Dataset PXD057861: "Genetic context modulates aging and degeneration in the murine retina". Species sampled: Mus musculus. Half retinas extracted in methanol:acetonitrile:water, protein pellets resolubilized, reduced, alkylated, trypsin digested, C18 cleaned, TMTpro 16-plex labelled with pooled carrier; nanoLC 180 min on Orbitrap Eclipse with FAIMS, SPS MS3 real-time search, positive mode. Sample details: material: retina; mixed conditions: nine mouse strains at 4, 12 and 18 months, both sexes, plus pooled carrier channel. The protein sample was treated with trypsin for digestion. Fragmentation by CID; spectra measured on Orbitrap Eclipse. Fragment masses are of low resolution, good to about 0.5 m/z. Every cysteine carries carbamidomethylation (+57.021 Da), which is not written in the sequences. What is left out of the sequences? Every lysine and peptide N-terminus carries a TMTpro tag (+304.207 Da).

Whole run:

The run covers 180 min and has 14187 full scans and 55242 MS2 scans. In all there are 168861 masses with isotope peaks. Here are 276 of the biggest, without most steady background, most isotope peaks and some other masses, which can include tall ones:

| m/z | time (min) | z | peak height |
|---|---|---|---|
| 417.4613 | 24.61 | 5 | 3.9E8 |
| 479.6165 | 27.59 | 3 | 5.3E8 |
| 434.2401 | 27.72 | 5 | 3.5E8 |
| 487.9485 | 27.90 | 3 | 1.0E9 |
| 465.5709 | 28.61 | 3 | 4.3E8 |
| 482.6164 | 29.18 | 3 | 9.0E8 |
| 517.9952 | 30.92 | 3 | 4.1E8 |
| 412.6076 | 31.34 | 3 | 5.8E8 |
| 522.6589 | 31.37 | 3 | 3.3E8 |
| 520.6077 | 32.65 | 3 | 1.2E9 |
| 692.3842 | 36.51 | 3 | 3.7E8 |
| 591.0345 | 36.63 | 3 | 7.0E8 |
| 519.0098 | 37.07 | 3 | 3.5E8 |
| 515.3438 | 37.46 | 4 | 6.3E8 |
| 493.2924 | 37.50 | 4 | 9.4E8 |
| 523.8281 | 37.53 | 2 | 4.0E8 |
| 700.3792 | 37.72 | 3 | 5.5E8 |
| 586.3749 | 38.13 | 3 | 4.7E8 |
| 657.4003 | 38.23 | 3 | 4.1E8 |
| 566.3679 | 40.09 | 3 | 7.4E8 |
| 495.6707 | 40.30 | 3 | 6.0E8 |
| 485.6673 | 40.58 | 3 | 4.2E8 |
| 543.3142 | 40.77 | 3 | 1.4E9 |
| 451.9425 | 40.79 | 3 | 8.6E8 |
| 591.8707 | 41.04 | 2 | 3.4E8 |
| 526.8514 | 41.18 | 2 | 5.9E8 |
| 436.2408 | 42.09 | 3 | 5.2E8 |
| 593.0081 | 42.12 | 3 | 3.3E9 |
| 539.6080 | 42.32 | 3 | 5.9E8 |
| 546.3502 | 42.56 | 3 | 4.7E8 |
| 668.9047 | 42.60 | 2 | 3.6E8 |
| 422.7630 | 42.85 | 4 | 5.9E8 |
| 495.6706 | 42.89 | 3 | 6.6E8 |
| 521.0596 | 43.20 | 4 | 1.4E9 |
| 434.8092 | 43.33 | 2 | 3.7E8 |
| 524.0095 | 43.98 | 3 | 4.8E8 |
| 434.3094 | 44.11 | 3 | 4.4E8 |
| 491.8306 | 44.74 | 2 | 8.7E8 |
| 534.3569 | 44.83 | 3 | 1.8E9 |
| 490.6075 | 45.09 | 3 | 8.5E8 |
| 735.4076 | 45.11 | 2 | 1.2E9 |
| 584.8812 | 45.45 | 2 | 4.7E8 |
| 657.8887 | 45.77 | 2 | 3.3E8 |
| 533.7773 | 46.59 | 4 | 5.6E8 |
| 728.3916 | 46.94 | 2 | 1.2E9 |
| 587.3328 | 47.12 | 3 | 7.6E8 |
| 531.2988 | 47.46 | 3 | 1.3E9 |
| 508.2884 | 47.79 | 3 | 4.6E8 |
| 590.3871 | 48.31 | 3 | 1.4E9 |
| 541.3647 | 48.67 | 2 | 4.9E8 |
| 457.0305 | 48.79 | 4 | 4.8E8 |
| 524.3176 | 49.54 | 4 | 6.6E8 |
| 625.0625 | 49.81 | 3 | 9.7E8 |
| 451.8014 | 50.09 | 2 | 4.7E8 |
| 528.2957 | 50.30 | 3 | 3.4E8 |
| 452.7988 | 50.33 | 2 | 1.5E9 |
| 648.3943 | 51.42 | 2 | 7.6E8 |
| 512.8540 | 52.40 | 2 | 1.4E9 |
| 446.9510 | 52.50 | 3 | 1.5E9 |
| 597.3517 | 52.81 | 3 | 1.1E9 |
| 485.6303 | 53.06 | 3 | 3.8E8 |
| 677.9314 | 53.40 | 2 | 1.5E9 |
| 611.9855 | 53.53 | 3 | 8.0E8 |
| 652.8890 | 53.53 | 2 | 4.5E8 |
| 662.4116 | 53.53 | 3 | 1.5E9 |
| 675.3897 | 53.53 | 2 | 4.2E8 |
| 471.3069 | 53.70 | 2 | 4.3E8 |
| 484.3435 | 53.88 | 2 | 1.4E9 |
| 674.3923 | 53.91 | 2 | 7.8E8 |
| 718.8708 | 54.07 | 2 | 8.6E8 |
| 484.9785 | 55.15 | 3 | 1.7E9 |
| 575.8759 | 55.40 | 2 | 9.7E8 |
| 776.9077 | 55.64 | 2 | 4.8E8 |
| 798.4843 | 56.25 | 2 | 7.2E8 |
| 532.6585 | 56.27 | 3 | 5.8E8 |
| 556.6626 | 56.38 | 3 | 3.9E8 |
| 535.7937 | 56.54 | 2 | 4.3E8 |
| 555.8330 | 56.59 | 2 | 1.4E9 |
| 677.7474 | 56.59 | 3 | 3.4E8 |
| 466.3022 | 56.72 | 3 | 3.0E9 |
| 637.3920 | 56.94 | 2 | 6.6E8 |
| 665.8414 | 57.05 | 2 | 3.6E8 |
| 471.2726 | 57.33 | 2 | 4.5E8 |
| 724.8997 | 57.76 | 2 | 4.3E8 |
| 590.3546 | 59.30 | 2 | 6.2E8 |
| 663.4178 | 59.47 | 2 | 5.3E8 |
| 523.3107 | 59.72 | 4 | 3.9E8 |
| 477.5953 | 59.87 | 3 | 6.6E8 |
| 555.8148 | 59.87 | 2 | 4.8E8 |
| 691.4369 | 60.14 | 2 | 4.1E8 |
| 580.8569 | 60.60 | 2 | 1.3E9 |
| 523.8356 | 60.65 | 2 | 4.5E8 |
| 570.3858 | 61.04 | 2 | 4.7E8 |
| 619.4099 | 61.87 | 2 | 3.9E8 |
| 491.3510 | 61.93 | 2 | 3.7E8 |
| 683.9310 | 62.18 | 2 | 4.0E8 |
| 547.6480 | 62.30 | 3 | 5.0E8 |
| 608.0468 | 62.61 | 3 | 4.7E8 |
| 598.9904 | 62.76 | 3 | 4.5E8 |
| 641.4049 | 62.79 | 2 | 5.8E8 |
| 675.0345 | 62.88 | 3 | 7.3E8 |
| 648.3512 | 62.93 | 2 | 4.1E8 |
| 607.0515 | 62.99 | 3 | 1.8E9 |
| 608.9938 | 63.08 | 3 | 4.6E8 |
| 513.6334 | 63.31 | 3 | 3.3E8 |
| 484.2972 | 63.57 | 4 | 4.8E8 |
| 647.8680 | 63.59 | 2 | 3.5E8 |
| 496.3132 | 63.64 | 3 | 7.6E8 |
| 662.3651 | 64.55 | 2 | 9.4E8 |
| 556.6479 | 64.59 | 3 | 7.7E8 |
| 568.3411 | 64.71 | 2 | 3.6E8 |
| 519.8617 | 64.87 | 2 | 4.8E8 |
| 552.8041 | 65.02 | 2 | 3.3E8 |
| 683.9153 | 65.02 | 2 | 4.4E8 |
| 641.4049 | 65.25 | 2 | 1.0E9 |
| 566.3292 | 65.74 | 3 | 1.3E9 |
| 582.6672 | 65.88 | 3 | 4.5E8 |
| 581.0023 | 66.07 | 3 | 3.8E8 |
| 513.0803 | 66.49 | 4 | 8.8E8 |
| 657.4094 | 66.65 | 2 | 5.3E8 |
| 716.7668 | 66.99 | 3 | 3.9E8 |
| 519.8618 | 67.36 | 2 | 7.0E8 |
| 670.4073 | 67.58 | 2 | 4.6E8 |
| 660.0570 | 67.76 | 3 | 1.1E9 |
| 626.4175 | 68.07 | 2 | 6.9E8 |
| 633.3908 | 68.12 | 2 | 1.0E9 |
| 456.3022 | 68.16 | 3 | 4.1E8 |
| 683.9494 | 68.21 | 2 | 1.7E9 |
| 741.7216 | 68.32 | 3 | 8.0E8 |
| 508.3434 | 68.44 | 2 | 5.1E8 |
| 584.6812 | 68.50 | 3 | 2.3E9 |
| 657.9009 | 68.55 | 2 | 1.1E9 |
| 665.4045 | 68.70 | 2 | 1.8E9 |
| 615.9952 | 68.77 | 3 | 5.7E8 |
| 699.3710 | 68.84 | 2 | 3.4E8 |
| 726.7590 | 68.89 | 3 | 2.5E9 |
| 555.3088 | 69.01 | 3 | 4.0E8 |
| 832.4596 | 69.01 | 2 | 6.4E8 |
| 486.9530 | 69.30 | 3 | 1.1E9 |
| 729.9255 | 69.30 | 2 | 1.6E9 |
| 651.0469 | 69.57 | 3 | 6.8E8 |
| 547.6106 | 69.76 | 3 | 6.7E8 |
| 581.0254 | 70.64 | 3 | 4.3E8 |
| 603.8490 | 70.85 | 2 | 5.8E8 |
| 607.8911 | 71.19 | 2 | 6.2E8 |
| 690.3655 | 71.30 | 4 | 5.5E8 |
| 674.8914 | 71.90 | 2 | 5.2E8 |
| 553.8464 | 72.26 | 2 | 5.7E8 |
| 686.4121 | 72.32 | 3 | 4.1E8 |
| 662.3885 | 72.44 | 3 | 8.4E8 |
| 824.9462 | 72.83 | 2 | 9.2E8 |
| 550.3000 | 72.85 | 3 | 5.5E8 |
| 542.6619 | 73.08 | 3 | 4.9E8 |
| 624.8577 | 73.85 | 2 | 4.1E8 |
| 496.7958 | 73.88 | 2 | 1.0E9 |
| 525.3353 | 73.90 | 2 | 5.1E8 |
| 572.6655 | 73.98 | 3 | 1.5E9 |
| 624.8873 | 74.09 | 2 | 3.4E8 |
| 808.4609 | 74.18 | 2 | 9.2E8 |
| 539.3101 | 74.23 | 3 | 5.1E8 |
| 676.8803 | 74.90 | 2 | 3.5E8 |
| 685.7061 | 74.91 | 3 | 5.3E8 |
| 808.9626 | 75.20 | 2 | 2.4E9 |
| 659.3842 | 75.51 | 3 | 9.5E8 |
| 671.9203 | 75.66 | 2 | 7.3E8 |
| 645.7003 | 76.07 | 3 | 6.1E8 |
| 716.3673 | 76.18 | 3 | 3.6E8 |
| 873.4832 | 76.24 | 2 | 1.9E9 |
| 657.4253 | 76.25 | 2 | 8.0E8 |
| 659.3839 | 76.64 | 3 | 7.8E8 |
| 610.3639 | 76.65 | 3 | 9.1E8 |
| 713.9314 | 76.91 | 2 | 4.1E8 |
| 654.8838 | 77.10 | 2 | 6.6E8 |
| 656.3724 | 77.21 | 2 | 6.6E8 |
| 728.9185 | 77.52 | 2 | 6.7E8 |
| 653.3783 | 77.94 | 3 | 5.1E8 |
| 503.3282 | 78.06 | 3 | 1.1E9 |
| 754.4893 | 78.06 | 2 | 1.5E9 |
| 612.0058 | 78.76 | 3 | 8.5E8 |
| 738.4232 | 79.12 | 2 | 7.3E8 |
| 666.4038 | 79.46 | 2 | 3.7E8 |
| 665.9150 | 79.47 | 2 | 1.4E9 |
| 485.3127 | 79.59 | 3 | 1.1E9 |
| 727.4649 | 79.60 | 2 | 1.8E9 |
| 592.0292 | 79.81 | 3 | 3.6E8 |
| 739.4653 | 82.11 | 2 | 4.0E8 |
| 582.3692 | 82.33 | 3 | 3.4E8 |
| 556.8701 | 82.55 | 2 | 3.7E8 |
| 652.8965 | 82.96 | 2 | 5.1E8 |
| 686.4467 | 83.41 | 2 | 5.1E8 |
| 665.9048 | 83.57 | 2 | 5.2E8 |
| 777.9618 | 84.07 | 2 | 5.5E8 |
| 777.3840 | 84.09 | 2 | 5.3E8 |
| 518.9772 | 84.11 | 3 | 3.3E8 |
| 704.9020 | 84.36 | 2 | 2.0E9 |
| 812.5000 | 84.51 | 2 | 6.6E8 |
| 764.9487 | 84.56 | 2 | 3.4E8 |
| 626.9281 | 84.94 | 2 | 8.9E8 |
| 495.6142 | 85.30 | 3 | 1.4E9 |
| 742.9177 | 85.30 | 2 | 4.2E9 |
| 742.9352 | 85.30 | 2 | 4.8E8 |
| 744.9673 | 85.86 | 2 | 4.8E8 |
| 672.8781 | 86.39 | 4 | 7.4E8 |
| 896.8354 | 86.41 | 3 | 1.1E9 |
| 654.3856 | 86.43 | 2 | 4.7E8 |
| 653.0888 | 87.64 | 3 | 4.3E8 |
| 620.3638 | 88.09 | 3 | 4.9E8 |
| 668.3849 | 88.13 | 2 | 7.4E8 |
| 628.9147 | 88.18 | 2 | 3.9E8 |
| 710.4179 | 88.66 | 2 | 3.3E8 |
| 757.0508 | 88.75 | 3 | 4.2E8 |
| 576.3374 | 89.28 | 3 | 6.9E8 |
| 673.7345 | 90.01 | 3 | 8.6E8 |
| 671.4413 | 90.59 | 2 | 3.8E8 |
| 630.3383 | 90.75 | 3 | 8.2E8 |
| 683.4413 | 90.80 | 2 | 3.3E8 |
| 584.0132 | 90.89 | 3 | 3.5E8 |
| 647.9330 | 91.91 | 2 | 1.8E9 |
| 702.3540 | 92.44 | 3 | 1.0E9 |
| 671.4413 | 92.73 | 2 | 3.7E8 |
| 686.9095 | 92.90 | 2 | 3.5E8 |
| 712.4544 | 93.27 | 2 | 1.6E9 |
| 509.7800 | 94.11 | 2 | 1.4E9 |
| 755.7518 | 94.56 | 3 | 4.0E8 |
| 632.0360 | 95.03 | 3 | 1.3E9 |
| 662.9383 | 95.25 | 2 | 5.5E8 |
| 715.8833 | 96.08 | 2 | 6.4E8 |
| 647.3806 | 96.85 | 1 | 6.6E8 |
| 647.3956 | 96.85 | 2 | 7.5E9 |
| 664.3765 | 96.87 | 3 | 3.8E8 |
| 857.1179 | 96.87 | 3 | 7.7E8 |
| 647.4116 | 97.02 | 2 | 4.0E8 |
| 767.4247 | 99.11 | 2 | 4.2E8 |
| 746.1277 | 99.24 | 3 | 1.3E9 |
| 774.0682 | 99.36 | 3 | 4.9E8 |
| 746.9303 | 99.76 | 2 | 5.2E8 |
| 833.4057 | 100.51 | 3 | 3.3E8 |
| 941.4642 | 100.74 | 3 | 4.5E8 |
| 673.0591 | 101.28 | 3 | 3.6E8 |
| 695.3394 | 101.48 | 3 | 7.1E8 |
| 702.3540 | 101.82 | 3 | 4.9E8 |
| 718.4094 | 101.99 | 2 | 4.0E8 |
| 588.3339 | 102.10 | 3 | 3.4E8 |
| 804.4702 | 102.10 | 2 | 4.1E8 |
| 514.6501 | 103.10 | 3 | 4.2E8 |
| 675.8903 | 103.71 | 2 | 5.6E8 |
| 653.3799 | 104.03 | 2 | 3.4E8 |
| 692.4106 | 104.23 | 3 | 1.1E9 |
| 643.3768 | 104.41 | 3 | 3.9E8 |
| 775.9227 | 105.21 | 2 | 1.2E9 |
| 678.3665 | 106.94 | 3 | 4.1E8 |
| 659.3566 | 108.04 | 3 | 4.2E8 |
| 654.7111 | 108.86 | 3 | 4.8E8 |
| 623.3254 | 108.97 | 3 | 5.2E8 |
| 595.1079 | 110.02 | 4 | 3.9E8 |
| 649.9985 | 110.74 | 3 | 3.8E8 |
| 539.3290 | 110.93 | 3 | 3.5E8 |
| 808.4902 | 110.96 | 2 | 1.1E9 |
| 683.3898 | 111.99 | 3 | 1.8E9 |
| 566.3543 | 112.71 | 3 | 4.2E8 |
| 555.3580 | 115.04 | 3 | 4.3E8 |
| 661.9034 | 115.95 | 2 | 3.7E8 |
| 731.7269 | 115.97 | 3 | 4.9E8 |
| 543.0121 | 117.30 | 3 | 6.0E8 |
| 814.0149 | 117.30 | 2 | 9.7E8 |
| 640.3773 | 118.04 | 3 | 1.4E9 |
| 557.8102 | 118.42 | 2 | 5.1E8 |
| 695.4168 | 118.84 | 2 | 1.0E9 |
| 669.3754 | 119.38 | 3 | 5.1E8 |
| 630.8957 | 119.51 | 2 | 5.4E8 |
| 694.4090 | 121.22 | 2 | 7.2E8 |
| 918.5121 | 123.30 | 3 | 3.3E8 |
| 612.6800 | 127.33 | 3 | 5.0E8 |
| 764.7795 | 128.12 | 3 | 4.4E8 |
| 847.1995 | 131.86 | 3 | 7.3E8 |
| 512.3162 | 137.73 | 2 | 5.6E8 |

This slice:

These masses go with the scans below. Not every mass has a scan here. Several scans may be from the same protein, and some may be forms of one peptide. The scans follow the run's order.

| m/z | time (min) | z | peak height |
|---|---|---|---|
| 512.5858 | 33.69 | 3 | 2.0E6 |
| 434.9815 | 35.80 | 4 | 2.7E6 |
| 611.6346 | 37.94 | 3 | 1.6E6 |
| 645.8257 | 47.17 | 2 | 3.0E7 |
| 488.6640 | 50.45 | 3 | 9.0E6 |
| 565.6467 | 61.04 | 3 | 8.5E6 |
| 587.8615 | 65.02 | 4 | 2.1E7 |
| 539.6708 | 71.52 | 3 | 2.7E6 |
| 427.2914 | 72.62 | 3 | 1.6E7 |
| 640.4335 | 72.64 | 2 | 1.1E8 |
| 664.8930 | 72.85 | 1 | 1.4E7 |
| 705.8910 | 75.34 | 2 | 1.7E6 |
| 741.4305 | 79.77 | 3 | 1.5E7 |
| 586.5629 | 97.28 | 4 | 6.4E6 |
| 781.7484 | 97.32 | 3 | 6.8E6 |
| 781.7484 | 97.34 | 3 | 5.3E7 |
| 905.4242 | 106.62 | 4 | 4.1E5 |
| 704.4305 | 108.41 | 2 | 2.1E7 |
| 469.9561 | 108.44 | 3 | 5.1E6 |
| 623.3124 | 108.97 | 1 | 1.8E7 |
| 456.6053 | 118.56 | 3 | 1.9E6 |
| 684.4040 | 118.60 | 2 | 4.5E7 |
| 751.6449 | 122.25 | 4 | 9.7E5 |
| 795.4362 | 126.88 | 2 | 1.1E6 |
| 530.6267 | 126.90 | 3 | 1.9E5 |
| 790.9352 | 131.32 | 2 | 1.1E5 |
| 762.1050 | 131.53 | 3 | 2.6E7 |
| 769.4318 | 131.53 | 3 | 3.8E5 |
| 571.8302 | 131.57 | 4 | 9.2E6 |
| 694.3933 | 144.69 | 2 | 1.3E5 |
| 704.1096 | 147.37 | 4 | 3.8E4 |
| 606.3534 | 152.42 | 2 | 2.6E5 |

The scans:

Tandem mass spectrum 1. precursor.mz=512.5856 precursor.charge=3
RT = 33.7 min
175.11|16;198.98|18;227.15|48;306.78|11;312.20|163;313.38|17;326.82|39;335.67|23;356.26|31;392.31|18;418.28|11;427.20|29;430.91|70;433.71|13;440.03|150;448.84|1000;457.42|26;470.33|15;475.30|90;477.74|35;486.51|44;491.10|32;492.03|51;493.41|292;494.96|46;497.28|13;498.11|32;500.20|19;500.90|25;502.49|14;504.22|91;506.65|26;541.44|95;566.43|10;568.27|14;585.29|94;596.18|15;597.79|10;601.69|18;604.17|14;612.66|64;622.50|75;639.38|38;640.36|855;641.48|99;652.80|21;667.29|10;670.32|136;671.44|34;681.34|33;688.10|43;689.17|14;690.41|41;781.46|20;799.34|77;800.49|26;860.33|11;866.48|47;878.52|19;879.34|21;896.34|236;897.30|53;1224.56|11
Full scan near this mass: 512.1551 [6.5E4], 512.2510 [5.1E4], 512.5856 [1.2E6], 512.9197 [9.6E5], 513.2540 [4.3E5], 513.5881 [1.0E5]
Interpretation: STFPEENDHR
Assignment confidence: secure, 99%
Source protein: ABC-type organic anion transporter ABCA8A (Abca8a, Q8K442)
What each peak is:
312.20  y2
326.82  y5-18^2
335.67  y5^2
392.31  b1
427.20  y3
440.03  y7-18^2 or y7-17^2
448.84  y7^2
475.30  b2-18
493.41  b2
506.65  parent-18^3
541.44  y4
640.36  b3
641.48  b3 isotope
670.32  y5
671.44  y5 isotope
681.34  b9^2
799.34  y6
800.49  y6 isotope
866.48  b5
879.34  y7-17
896.34  y7
897.30  y7 isotope
1224.56  b8

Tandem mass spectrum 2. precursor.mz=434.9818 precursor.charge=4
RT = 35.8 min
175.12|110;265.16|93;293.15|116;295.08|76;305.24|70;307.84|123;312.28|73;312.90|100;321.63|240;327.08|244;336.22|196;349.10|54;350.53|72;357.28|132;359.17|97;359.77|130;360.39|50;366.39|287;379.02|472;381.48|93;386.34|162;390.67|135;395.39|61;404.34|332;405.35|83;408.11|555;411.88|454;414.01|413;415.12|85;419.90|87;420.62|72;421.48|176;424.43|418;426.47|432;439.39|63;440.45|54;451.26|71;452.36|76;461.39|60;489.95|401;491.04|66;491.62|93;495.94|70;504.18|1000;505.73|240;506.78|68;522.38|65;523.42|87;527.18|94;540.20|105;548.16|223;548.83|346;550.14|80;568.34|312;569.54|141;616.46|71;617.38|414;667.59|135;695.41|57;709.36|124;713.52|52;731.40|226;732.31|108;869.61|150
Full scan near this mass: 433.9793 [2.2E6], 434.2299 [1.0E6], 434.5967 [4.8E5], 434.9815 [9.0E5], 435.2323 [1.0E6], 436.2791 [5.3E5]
Interpretation: VTHNIHYETYR
Assignment confidence: secure, 99%
Source protein: Neuronal-specific septin-3 (Septin3, Q9Z1S5)
What each peak is:
175.12  y1
366.39  y5^2
379.02  b4^2
404.34  b1
405.35  b1 isotope
411.88  y9^3
491.62  y7^2
504.18  b6^2
568.34  y4
569.54  y4 isotope
667.59  y10^2
731.40  y5
732.31  y5 isotope
869.61  b5

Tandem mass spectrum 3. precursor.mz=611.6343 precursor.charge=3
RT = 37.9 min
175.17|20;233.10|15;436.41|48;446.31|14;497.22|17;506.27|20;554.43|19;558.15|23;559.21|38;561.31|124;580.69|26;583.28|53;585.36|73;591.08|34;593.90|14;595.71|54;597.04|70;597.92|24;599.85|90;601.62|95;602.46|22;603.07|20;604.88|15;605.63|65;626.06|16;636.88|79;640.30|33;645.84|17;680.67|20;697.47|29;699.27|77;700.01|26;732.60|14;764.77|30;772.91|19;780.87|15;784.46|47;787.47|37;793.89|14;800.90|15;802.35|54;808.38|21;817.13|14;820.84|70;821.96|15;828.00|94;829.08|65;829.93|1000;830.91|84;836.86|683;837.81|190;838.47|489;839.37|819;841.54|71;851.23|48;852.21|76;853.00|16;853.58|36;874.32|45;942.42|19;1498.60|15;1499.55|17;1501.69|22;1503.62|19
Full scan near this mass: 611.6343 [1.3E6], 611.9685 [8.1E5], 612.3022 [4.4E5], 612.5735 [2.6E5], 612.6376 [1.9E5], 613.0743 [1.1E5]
Interpretation: MFGGSGTSSRPSSN[Deamidated]R
Assignment confidence: probable, 90%
Source protein: Vimentin (Vim, P20152)
What each peak is:
436.41  b1
506.27  b8-18^2
561.31  y5
583.28  b2
636.88  b10^2
640.30  b3
697.47  b4
784.46  b5
787.47  y7-17
829.93  b14^2
841.54  b6
942.42  b7

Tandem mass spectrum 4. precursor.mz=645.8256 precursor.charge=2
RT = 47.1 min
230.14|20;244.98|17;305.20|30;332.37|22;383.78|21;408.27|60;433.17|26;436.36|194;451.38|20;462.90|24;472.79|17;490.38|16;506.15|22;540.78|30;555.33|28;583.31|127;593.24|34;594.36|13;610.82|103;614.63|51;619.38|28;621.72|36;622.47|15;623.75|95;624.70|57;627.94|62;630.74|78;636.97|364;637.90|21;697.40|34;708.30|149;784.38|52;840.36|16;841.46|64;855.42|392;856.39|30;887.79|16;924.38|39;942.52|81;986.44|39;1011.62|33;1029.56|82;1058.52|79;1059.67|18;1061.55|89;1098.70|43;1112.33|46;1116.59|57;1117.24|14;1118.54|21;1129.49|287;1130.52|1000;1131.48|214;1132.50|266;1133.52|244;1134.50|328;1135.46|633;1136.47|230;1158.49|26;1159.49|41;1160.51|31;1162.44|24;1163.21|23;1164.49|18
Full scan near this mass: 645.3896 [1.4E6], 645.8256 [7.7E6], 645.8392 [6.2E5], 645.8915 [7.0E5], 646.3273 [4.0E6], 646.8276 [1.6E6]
Compared with scan 3, this peptide measures about 542.24 Da lighter. Shared peaks include that scan's b1, b2, b4, b5, b6 and b7.
Interpretation: MFGGSGTSSR
Assignment confidence: secure, 99%
Source protein: Vimentin (Vim, P20152)
What each peak is:
408.27  a1
433.17  y4-17
436.36  b1
555.33  a2
583.31  b2
636.97  parent-18^2
697.40  b4
708.30  y8
784.38  b5
841.46  b6
855.42  y9
856.39  y9 isotope
942.52  b7
1011.62  b8-18
1029.56  b8
1098.70  b9-18
1116.59  b9

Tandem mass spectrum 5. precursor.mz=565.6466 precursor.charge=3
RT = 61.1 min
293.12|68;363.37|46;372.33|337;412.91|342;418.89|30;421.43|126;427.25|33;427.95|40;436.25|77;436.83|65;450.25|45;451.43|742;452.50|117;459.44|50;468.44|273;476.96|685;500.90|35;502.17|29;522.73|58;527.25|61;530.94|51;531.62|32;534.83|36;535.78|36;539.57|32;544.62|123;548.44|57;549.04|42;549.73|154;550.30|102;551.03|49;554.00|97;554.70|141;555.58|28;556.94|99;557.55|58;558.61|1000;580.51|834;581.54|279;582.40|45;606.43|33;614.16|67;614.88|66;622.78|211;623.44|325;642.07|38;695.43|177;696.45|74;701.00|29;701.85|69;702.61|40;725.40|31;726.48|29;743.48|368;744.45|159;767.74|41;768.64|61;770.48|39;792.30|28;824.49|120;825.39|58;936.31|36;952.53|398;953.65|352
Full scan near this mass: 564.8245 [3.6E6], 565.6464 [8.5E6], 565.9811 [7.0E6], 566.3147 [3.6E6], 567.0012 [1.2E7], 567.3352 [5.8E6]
Interpretation: YINEQYEK
Assignment confidence: secure, 99%
Source protein: Neuronal-specific septin-3 (Septin3, Q9Z1S5)
What each peak is:
372.33  y3^2
412.91  b4^2
451.43  y1
452.50  y1 isotope
468.44  b1
476.96  b5^2
500.90  y5^2
558.61  b6^2
580.51  y2
581.54  y2 isotope
622.78  b7^2
695.43  b3
696.45  b3 isotope
743.48  y3
744.45  y3 isotope
824.49  b4
825.39  b4 isotope
952.53  b5

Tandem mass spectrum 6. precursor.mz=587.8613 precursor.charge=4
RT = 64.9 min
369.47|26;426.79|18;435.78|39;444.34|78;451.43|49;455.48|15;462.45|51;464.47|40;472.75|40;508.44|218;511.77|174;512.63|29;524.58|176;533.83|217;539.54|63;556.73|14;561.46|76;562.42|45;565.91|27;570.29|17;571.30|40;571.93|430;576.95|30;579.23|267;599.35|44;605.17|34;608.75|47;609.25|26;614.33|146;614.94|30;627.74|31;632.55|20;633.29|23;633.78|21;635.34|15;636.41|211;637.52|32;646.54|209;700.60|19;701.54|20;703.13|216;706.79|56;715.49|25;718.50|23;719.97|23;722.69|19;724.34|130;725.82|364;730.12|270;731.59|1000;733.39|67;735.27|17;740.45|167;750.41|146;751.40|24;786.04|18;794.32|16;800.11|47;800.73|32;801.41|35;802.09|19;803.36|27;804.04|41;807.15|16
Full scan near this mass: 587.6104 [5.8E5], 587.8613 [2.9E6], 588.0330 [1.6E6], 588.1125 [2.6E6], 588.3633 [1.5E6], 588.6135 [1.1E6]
Interpretation: KGEVVGLLGHNGAGK
Assignment confidence: secure, 99%
Source protein: ABC-type organic anion transporter ABCA8A (Abca8a, Q8K442)
What each peak is:
451.43  y1
508.44  y2
511.77  b4^2
533.83  b10^3
571.93  b11^3
579.23  y3
614.33  y10^2
636.41  y4
637.52  y4 isotope
646.54  b7^2
703.13  b8^2
731.59  b9^2
750.41  y5
751.40  y5 isotope

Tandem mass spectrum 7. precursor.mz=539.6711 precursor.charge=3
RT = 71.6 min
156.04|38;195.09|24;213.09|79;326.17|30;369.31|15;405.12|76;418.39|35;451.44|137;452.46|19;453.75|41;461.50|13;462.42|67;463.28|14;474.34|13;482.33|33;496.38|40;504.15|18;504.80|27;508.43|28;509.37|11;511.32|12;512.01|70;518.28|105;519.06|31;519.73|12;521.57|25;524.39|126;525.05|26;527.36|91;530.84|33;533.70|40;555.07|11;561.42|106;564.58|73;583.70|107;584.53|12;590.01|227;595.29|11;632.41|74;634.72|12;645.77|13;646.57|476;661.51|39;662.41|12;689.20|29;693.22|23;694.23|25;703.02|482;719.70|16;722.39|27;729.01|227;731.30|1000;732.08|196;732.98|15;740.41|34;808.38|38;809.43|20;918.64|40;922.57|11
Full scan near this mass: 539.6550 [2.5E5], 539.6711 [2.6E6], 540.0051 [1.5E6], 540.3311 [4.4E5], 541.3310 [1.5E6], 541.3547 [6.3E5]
Relative to scan 6, the neutral mass is about 731.42 Da lighter. Recurring here: that scan's b4^2, b7^2, b8^2 and b9^2.
Interpretation: KGEVVGLLGH
Assignment confidence: secure, 99%
Source protein: ABC-type organic anion transporter ABCA8A (Abca8a, Q8K442)
What each peak is:
156.04  y1
195.09  y2-18
213.09  y2
326.17  y3
462.42  b3^2
496.38  y5
512.01  b4^2
561.42  b5^2
590.01  b6^2
646.57  b7^2
703.02  b8^2
731.30  b9^2

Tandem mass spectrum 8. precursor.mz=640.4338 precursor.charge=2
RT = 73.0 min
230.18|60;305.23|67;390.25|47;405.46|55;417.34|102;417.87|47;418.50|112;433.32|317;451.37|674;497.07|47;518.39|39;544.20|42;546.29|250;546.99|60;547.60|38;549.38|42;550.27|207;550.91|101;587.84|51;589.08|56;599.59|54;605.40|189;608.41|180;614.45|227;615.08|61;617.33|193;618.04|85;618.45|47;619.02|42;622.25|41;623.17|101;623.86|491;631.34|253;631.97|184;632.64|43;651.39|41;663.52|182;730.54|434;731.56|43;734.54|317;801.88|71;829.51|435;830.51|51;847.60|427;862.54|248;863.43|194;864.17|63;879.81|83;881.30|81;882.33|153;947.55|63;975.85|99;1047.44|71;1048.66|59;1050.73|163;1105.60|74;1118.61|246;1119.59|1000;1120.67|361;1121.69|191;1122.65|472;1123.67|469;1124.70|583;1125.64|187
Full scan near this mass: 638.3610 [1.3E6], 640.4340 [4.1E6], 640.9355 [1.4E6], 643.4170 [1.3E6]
Interpretation: AGLALVK
Assignment confidence: probable, 95%
Source protein: Uncharacterized protein (Fbxw9, Q8C4I7)
What each peak is:
433.32  b2
451.37  y1
518.39  a3
546.29  b3
550.27  y2
617.33  b4
631.34  parent-18^2
663.52  y3
730.54  b5
731.56  b5 isotope
734.54  y4
829.51  b6
847.60  y5

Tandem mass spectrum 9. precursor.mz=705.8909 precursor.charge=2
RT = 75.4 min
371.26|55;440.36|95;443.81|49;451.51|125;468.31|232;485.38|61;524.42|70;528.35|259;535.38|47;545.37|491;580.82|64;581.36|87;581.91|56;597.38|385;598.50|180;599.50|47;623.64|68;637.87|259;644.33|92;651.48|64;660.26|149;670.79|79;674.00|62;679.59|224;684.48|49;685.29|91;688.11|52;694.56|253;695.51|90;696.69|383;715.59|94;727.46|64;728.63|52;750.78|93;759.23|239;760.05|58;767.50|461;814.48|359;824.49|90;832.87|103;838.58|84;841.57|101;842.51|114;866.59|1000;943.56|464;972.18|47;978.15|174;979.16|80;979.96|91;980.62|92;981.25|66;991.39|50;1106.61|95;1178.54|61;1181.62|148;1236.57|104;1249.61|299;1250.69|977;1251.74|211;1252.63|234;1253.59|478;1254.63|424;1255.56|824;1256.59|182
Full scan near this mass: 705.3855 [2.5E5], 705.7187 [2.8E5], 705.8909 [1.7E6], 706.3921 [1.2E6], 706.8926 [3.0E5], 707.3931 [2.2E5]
Interpretation: YEVAVPLCR
Assignment confidence: secure, 99%
Source protein: Kinesin light chain 3 (Klc3, Q91W40)
What each peak is:
440.36  a1
468.31  b1
528.35  y4-17
545.37  y4
597.38  b2
598.50  b2 isotope
644.33  y5
696.69  parent-18^2
715.59  y6
767.50  b4
814.48  y7
838.58  a5
866.59  b5
943.56  y8

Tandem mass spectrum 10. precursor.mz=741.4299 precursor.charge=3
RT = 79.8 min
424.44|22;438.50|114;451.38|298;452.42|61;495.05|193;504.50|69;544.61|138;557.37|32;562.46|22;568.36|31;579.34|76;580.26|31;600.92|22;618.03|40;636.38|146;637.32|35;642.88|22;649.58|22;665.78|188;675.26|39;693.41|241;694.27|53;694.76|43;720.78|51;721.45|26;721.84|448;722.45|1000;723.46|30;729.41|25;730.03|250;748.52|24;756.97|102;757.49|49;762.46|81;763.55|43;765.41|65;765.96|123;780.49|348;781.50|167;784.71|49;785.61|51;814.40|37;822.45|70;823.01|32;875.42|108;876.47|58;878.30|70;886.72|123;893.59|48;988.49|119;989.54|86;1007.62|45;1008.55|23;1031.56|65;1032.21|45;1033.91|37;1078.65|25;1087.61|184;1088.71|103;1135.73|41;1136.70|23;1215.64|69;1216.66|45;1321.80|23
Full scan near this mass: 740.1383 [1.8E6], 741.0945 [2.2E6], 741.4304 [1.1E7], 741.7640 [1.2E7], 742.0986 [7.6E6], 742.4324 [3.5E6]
Interpretation: NTQNILVQNLSGGQK
Assignment confidence: secure, 99%
Source protein: ABC-type organic anion transporter ABCA8A (Abca8a, Q8K442)
What each peak is:
451.38  y1
452.42  y1 isotope
504.50  y7^2
544.61  b7^2
568.36  y8^2
579.34  y2
580.26  y2 isotope
618.03  y9^2
636.38  y3
637.32  y3 isotope
693.41  y4
694.27  y4 isotope
721.84  b10^2
762.46  b4 or y5-18
765.41  b11^2
780.49  y5
781.50  y5 isotope
822.45  b13^2
875.42  b5
886.72  b14^2
988.49  b6
989.54  b6 isotope
1007.62  y7
1008.55  y7 isotope
1087.61  b7
1088.71  b7 isotope
1135.73  y8
1136.70  y8 isotope
1215.64  b8

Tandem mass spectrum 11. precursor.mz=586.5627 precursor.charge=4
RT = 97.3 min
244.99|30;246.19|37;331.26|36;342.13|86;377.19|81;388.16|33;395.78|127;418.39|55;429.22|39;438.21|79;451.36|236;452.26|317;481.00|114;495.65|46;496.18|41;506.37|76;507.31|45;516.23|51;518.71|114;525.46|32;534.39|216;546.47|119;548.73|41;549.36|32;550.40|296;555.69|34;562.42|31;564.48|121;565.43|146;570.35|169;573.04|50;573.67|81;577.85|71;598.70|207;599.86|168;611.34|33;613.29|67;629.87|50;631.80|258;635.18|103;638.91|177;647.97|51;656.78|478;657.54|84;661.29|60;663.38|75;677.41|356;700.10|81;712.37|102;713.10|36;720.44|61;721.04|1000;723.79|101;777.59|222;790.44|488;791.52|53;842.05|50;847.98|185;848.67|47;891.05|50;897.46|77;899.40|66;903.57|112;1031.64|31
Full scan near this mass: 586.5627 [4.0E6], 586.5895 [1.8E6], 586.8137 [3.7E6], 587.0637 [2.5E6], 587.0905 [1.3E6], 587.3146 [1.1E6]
Interpretation: LQDEIQNMKEEMAR
Assignment confidence: secure, 99%
Source protein: Vimentin (Vim, P20152)
What each peak is:
246.19  y2
377.19  y3
418.39  b1
452.26  b5^2
481.00  y9^3
506.37  y4
518.71  y10^3
534.39  y6^2
546.47  b2
564.48  b7-18^2
573.67  b7^2
635.18  y5
638.91  b8^2
656.78  y8^2
661.29  b3
721.04  y9^2
777.59  y10^2
790.44  b4
791.52  b4 isotope
842.05  y11^2
899.40  y12^2
903.57  b5
1031.64  b6

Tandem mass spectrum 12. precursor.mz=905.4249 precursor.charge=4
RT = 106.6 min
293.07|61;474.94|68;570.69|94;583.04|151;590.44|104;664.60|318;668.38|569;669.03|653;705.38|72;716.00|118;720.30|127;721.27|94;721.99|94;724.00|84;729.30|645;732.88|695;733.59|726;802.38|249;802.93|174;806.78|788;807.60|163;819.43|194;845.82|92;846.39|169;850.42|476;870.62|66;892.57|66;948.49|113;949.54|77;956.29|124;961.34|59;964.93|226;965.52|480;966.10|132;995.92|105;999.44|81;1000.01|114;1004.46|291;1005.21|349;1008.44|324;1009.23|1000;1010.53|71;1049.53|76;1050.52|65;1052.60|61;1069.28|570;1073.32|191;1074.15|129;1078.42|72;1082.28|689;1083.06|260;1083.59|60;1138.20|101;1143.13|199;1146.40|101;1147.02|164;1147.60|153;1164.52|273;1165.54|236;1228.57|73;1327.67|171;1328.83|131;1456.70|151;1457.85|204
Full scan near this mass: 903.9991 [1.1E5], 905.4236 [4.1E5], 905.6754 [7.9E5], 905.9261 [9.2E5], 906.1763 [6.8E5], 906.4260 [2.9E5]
Interpretation: TALDNETDYEFSDDSFEPVSMEFHGK
Assignment confidence: secure, 99%
Source protein: ABC-type organic anion transporter ABCA8A (Abca8a, Q8K442)
What each peak is:
474.94  b6^2
590.44  b3
664.60  b9^2
668.38  y9^2
705.38  b4
721.99  y16^3
732.88  y10^2
802.38  b5-17 or b11^2
806.78  y11^2
819.43  b5
850.42  y12^2
948.49  b6
949.54  b6 isotope
961.34  b14^2
964.93  y14^2
999.44  y15-18^2
1004.46  b15^2
1008.44  y15^2
1010.53  y23^3
1049.53  b7
1052.60  y6
1069.28  b16-18^2
1078.42  b16^2
1082.28  y16^2
1147.02  y17^2
1147.60  b8-17
1164.52  b8
1165.54  b8 isotope
1327.67  b9
1328.83  b9 isotope
1456.70  b10
1457.85  y22^2

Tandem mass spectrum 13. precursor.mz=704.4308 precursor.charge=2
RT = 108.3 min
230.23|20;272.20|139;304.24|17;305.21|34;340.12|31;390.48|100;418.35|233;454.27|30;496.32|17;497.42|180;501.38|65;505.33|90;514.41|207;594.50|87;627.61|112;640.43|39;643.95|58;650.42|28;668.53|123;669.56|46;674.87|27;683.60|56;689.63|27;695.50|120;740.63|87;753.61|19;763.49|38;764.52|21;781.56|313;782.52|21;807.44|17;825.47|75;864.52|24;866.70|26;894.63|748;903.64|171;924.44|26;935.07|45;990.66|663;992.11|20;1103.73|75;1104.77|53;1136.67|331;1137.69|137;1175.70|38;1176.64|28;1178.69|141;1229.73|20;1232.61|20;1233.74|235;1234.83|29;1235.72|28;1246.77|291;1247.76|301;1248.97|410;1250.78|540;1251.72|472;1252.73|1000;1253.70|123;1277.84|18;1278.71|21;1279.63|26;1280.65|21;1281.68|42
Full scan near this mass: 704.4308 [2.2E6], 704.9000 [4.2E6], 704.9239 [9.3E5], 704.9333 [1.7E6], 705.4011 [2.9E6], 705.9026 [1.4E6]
Interpretation: LSYILPLER
Assignment confidence: secure, 99%
Source protein: ABC-type organic anion transporter ABCA8A (Abca8a, Q8K442)
What each peak is:
304.24  y2
390.48  a1
418.35  b1
496.32  y4-18
497.42  y4-17
505.33  b2
514.41  y4
627.61  y5
640.43  a3
650.42  b3-18
668.53  b3
669.56  b3 isotope
695.50  parent-18^2
740.63  y6
763.49  b4-18
764.52  b4-18 isotope
781.56  b4
782.52  b4 isotope
866.70  a5
894.63  b5
903.64  y7
990.66  y8
1104.77  b7
1233.74  b8
1234.83  b8 isotope

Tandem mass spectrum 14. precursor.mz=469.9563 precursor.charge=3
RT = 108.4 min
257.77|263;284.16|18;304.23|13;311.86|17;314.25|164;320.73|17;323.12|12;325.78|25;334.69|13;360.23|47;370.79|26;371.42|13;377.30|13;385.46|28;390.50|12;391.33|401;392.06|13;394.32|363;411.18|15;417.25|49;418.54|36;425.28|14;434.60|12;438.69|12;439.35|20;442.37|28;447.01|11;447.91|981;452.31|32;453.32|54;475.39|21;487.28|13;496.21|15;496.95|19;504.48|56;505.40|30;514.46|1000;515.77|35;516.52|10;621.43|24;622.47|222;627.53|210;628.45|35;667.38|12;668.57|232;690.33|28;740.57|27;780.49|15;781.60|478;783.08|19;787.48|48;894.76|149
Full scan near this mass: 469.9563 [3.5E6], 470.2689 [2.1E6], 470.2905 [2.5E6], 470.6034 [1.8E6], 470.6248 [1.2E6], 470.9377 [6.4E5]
Same neutral mass as scan 13, in a different charge state and at about the same time. Shared peaks include scan 13's b1, b3, b4, b5, y4, y5 and y6.
Interpretation: LSYILPLER
Assignment confidence: secure, 99%
Source protein: ABC-type organic anion transporter ABCA8A (Abca8a, Q8K442)
What each peak is:
257.77  y4^2
314.25  y5^2
370.79  y6^2
391.33  b4^2
417.25  y3
418.54  b1
447.91  b5^2
452.31  y7^2
514.46  y4
627.53  y5
628.45  y5 isotope
668.57  b3
740.57  y6
781.60  b4
894.76  b5

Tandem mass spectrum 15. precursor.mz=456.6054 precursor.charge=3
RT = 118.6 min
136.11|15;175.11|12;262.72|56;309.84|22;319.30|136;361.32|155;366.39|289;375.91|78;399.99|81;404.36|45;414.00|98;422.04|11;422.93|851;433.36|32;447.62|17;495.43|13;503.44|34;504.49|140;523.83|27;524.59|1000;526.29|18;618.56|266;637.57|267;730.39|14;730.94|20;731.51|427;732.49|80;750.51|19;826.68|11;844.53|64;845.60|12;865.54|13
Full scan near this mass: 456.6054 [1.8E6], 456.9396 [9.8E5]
Interpretation: VVDLLYWR
Assignment confidence: secure, 99%
Source protein: Reticulon-4 (Rtn4, Q99P72)
What each peak is:
262.72  y3^2
309.84  b3^2
319.30  y4^2
361.32  y2
366.39  b4^2
375.91  y5^2
404.36  b1
414.00  b5-18^2
422.93  b5^2
433.36  y6^2
503.44  b2
504.49  b6^2
524.59  y3
618.56  b3
637.57  y4
731.51  b4
732.49  b4 isotope
750.51  y5
844.53  b5
845.60  b5 isotope
865.54  y6

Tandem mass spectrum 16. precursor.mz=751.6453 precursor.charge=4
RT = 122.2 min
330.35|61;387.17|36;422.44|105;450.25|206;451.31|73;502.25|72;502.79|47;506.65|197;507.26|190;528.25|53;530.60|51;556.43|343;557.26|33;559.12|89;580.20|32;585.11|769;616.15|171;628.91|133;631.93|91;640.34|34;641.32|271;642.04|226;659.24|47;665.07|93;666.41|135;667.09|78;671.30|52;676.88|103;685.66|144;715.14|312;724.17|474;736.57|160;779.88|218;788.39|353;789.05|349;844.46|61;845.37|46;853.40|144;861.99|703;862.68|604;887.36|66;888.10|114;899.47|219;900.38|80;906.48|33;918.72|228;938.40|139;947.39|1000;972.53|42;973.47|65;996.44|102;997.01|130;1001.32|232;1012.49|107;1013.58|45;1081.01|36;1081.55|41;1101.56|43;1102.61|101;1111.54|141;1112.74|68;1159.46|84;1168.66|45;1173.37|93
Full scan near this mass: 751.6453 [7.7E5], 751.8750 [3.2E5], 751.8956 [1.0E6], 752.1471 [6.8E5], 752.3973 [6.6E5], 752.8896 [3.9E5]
Interpretation: ACEAYLVGLFEDTNLCAIHAK
Assignment confidence: secure, 99%
Source protein: Histone H3.1 (H3c1, P68433)
What each peak is:
330.35  y3^2
422.44  y5^2
556.43  b7^2
559.12  y7^2
585.11  b8^2
616.15  y8^2
631.93  y14^3
665.07  y15^3 or b3
666.41  y9^2
715.14  b10^2
724.17  y10^2
736.57  b4
788.39  y11^2
861.99  y12^2
899.47  b5
900.38  b5 isotope
918.72  y13^2
947.39  y14^2
997.01  y15^2
1001.32  b15^2
1012.49  b6
1013.58  b6 isotope
1081.01  b16^2
1111.54  b7
1112.74  b7 isotope
1168.66  b8
1173.37  b18^2

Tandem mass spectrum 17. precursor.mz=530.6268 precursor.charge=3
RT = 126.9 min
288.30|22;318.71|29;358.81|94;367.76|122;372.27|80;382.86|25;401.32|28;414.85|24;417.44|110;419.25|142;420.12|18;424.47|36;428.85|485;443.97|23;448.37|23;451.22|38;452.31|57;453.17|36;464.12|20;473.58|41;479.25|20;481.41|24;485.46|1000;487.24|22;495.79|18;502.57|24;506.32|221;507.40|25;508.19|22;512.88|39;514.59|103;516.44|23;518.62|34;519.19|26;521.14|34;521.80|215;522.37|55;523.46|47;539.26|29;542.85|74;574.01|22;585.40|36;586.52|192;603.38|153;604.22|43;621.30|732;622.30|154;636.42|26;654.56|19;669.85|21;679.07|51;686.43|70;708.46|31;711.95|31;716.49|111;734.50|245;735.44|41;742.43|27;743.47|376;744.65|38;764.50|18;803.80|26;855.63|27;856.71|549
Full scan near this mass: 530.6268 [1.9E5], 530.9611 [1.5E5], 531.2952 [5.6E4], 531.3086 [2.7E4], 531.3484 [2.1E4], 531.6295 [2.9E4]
Interpretation: FSFGLLDSPFR
Assignment confidence: secure, 99%
Source protein: Structural maintenance of chromosomes flexible hinge domain-containing protein 1 (Smchd1, Q6P5D8)
What each peak is:
358.81  y6-18^2
367.76  y6^2
372.27  b4^2
401.32  y3-18
419.25  y3
420.12  y3 isotope
428.85  b5^2
452.31  b1
485.46  b6^2
506.32  y4
507.40  y4 isotope
586.52  b8^2
603.38  y5-18
604.22  y5-18 isotope
621.30  y5
622.30  y5 isotope
686.43  b3
734.50  y6
735.44  y6 isotope
743.47  b4
744.65  b4 isotope
856.71  b5

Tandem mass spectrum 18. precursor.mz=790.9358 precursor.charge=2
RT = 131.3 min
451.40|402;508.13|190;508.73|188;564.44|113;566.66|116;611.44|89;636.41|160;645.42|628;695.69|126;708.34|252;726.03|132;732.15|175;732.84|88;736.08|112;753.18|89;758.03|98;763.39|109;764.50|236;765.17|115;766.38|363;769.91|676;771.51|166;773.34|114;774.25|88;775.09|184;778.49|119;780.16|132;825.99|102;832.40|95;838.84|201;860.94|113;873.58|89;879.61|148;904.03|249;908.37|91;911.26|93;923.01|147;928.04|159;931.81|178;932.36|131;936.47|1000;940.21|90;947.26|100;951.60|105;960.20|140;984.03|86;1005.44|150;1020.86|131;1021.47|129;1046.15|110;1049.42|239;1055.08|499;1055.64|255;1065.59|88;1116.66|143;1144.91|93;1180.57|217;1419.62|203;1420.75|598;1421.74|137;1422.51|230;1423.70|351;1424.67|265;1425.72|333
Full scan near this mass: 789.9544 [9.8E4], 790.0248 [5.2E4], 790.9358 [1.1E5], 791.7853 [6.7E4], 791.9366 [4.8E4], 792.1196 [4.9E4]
Interpretation: CGWLDLMILR
Assignment confidence: probable, 95%
Source protein: Adenylosuccinate synthetase isozyme 1 (Adss1, P28650)
What each peak is:
645.42  y5
708.34  b3
873.58  y7
936.47  b5
1049.42  b6
1116.66  y9
1180.57  b7

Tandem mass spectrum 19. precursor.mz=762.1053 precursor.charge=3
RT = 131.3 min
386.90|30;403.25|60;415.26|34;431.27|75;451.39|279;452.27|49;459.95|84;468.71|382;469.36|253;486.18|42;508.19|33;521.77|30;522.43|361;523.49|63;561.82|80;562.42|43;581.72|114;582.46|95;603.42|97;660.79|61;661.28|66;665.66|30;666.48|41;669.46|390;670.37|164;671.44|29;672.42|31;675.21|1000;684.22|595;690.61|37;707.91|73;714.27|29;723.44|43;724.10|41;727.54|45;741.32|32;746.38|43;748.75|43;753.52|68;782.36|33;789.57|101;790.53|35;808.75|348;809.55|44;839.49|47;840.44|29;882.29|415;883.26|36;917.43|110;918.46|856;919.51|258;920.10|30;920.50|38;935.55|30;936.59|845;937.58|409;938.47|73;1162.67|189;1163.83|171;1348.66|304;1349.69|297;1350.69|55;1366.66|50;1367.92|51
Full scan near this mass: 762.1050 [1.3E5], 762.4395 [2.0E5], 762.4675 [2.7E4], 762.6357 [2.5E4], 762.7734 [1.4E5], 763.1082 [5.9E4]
Interpretation: AAGVSVEPFWPGLFAK
Assignment confidence: secure, 99%
Source protein: Large ribosomal subunit protein P1 (Rplp1, P47955)
What each peak is:
451.39  y1
452.27  y1 isotope
459.95  b7^2 or y6-18^2
522.43  y2
523.49  y2 isotope
561.82  y7^2
581.72  b9^2
603.42  b4
669.46  y3
670.37  y3 isotope
672.42  b5-18
675.21  b10^2
684.22  y9^2
723.44  b11^2
789.57  b6
790.53  b6 isotope
808.75  b13^2
839.49  y5
840.44  y5 isotope
882.29  b14^2
917.43  b15^2
918.46  b7
936.59  y6
937.58  y6 isotope
1162.67  b9
1163.83  b9 isotope
1348.66  b10
1349.69  b10 isotope

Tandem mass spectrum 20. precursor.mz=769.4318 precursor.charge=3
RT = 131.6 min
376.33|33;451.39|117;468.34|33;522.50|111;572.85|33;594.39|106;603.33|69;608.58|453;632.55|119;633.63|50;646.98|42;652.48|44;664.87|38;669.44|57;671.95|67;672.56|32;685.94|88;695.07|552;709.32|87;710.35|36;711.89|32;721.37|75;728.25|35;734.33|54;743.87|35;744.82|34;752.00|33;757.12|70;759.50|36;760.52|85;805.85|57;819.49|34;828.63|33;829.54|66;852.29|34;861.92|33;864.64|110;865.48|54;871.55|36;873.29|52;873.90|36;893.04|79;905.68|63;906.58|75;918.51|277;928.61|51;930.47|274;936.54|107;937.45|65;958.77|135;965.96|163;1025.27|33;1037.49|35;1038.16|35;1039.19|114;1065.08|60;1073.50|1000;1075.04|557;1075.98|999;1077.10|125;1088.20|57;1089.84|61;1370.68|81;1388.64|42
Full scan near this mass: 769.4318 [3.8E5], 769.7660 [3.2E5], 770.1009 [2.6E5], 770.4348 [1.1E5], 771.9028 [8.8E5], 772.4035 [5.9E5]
Interpretation: unidentified

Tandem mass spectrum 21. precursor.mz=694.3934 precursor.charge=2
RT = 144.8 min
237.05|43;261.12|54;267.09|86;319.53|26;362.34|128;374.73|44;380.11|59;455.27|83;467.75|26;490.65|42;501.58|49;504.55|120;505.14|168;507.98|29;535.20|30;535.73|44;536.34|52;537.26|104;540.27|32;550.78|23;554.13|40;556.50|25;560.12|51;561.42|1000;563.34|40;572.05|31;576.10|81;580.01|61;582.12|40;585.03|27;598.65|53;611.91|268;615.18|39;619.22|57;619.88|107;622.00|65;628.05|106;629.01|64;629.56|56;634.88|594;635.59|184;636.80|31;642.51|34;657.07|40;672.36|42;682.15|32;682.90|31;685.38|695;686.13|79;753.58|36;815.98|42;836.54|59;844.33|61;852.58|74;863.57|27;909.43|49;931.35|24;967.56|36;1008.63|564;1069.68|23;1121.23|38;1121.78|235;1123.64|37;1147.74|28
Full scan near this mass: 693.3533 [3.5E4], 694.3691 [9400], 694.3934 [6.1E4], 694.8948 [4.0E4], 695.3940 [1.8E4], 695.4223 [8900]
Interpretation: FSDVVGVIFT
Assignment confidence: secure, 99%
Source protein: ABC-type organic anion transporter ABCA8A (Abca8a, Q8K442)
What each peak is:
267.09  y2
362.34  y3-18
536.34  y5
635.59  y6
685.38  parent-18^2
753.58  b4
852.58  b5
909.43  b6
1008.63  b7
1121.78  b8

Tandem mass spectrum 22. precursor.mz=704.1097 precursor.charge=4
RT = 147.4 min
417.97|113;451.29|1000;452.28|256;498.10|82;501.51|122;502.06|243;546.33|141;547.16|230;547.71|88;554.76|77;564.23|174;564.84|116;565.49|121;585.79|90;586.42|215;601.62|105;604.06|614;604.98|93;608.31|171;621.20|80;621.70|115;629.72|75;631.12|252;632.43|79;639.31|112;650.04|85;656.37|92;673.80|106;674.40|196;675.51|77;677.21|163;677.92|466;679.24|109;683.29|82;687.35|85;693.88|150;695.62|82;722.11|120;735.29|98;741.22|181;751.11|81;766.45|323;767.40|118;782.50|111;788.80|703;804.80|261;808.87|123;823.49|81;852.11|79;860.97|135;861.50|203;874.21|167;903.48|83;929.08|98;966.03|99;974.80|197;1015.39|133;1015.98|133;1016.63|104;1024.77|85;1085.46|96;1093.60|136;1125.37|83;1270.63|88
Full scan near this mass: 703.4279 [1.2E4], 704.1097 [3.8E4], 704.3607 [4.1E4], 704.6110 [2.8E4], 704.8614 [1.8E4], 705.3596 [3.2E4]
Interpretation: LQQCCVLFDFMDSVSDLK
Assignment confidence: secure, 99%
Source protein: Serine/threonine-protein phosphatase 2A 56 kDa regulatory subunit alpha isoform (Ppp2r5a, Q6PD03)
What each peak is:
451.29  y1
452.28  y1 isotope
546.33  b2
604.06  b7^2
656.37  b3-18
673.80  y9^2
674.40  b3
675.51  b3 isotope
766.45  y4
767.40  y4 isotope
808.87  b10^2
852.11  y12-18^2
860.97  y12^2
1093.60  b6

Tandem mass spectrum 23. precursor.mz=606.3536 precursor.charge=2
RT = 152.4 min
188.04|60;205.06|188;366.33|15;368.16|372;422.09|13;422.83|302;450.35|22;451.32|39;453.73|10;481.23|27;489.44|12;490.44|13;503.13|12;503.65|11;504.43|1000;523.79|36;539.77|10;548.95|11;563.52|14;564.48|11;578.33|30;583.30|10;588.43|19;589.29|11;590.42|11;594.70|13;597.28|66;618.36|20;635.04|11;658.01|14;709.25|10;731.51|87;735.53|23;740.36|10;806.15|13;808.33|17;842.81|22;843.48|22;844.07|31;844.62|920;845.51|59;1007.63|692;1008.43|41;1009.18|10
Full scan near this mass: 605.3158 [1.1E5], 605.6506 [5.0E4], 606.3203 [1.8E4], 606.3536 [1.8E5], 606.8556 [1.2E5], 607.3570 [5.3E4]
Against scan 15, the neutral mass is about 156.10 Da lighter. Shared peaks include that scan's b4 and b5. Moved by the same mass: scan 15's y2 to 205.06 (y1 here), y3 to 368.16 (y2 here), y4 to 481.23 (y3 here).
Interpretation: VVDLLYW
Assignment confidence: secure, 99%
Source protein: Reticulon-4 (Rtn4, Q99P72)
What each peak is:
188.04  y1-17
205.06  y1
368.16  y2
481.23  y3
597.28  parent-18^2
731.51  b4
844.62  b5
845.51  b5 isotope
1007.63  b6

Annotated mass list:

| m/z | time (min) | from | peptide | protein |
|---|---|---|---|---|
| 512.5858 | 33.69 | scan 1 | STFPEENDHR | Abca8a |
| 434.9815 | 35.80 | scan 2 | VTHNIHYETYR | Septin3 |
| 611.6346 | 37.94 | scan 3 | MFGGSGTSSRPSSN[Deamidated]R | Vim |
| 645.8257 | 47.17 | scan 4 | MFGGSGTSSR | Vim |
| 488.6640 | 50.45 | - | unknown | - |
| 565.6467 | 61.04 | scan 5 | YINEQYEK | Septin3 |
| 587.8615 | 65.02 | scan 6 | KGEVVGLLGHNGAGK | Abca8a |
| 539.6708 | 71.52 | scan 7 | KGEVVGLLGH | Abca8a |
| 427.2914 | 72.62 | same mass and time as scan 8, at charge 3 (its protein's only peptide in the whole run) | AGLALVK | Fbxw9 (rests on one peptide) |
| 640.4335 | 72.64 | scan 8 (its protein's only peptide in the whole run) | AGLALVK | Fbxw9 (rests on one peptide) |
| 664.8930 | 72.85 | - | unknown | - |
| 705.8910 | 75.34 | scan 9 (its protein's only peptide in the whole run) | YEVAVPLCR | Klc3 (rests on one peptide) |
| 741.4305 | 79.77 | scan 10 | NTQNILVQNLSGGQK | Abca8a |
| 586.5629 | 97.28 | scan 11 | LQDEIQNMKEEMAR | Vim |
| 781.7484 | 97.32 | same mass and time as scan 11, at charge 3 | LQDEIQNMKEEMAR | Vim |
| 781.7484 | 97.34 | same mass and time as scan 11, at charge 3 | LQDEIQNMKEEMAR | Vim |
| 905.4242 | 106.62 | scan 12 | TALDNETDYEFSDDSFEPVSMEFHGK | Abca8a |
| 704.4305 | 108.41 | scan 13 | LSYILPLER | Abca8a |
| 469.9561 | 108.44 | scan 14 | LSYILPLER | Abca8a |
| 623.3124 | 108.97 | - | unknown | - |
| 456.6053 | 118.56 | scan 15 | VVDLLYWR | Rtn4 |
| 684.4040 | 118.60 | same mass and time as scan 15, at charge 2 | VVDLLYWR | Rtn4 |
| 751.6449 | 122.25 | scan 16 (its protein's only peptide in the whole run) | ACEAYLVGLFEDTNLCAIHAK | H3c1 (rests on one peptide) |
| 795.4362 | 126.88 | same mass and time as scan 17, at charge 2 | FSFGLLDSPFR | Smchd1 |
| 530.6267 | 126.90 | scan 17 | FSFGLLDSPFR | Smchd1 |
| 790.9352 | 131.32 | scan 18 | CGWLDLMILR | Adss1 |
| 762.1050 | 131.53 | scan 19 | AAGVSVEPFWPGLFAK | Rplp1 |
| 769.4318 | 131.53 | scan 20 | unknown | - |
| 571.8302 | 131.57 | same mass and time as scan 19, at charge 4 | AAGVSVEPFWPGLFAK | Rplp1 |
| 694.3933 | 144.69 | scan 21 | FSDVVGVIFT | Abca8a |
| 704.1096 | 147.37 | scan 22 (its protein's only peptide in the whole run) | LQQCCVLFDFMDSVSDLK | Ppp2r5a (rests on one peptide) |
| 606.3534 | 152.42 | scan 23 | VVDLLYW | Rtn4 |

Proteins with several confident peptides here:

- Scans 1, 6, 7, 10, 12, 13, 14 and 21: 7 peptides of ABC-type organic anion transporter ABCA8A (Abca8a, Q8K442). These scans cover residues 121-130, 450-475, 606-620, 744-752, 1006-1015 and 1314-1328 of its 1620 residues.
- Scans 2 and 5: 2 peptides of Neuronal-specific septin-3 (Septin3, Q9Z1S5). These scans cover residues 145-152 and 315-325 of its 350 residues.
- Scans 3, 4 and 11: 3 peptides of Vimentin (Vim, P20152). These scans cover residues 14-28 and 365-378 of its 466 residues.
- Scans 15 and 23: 2 peptides of Reticulon-4 (Rtn4, Q99P72). These scans cover residues 975-982 of its 1162 residues.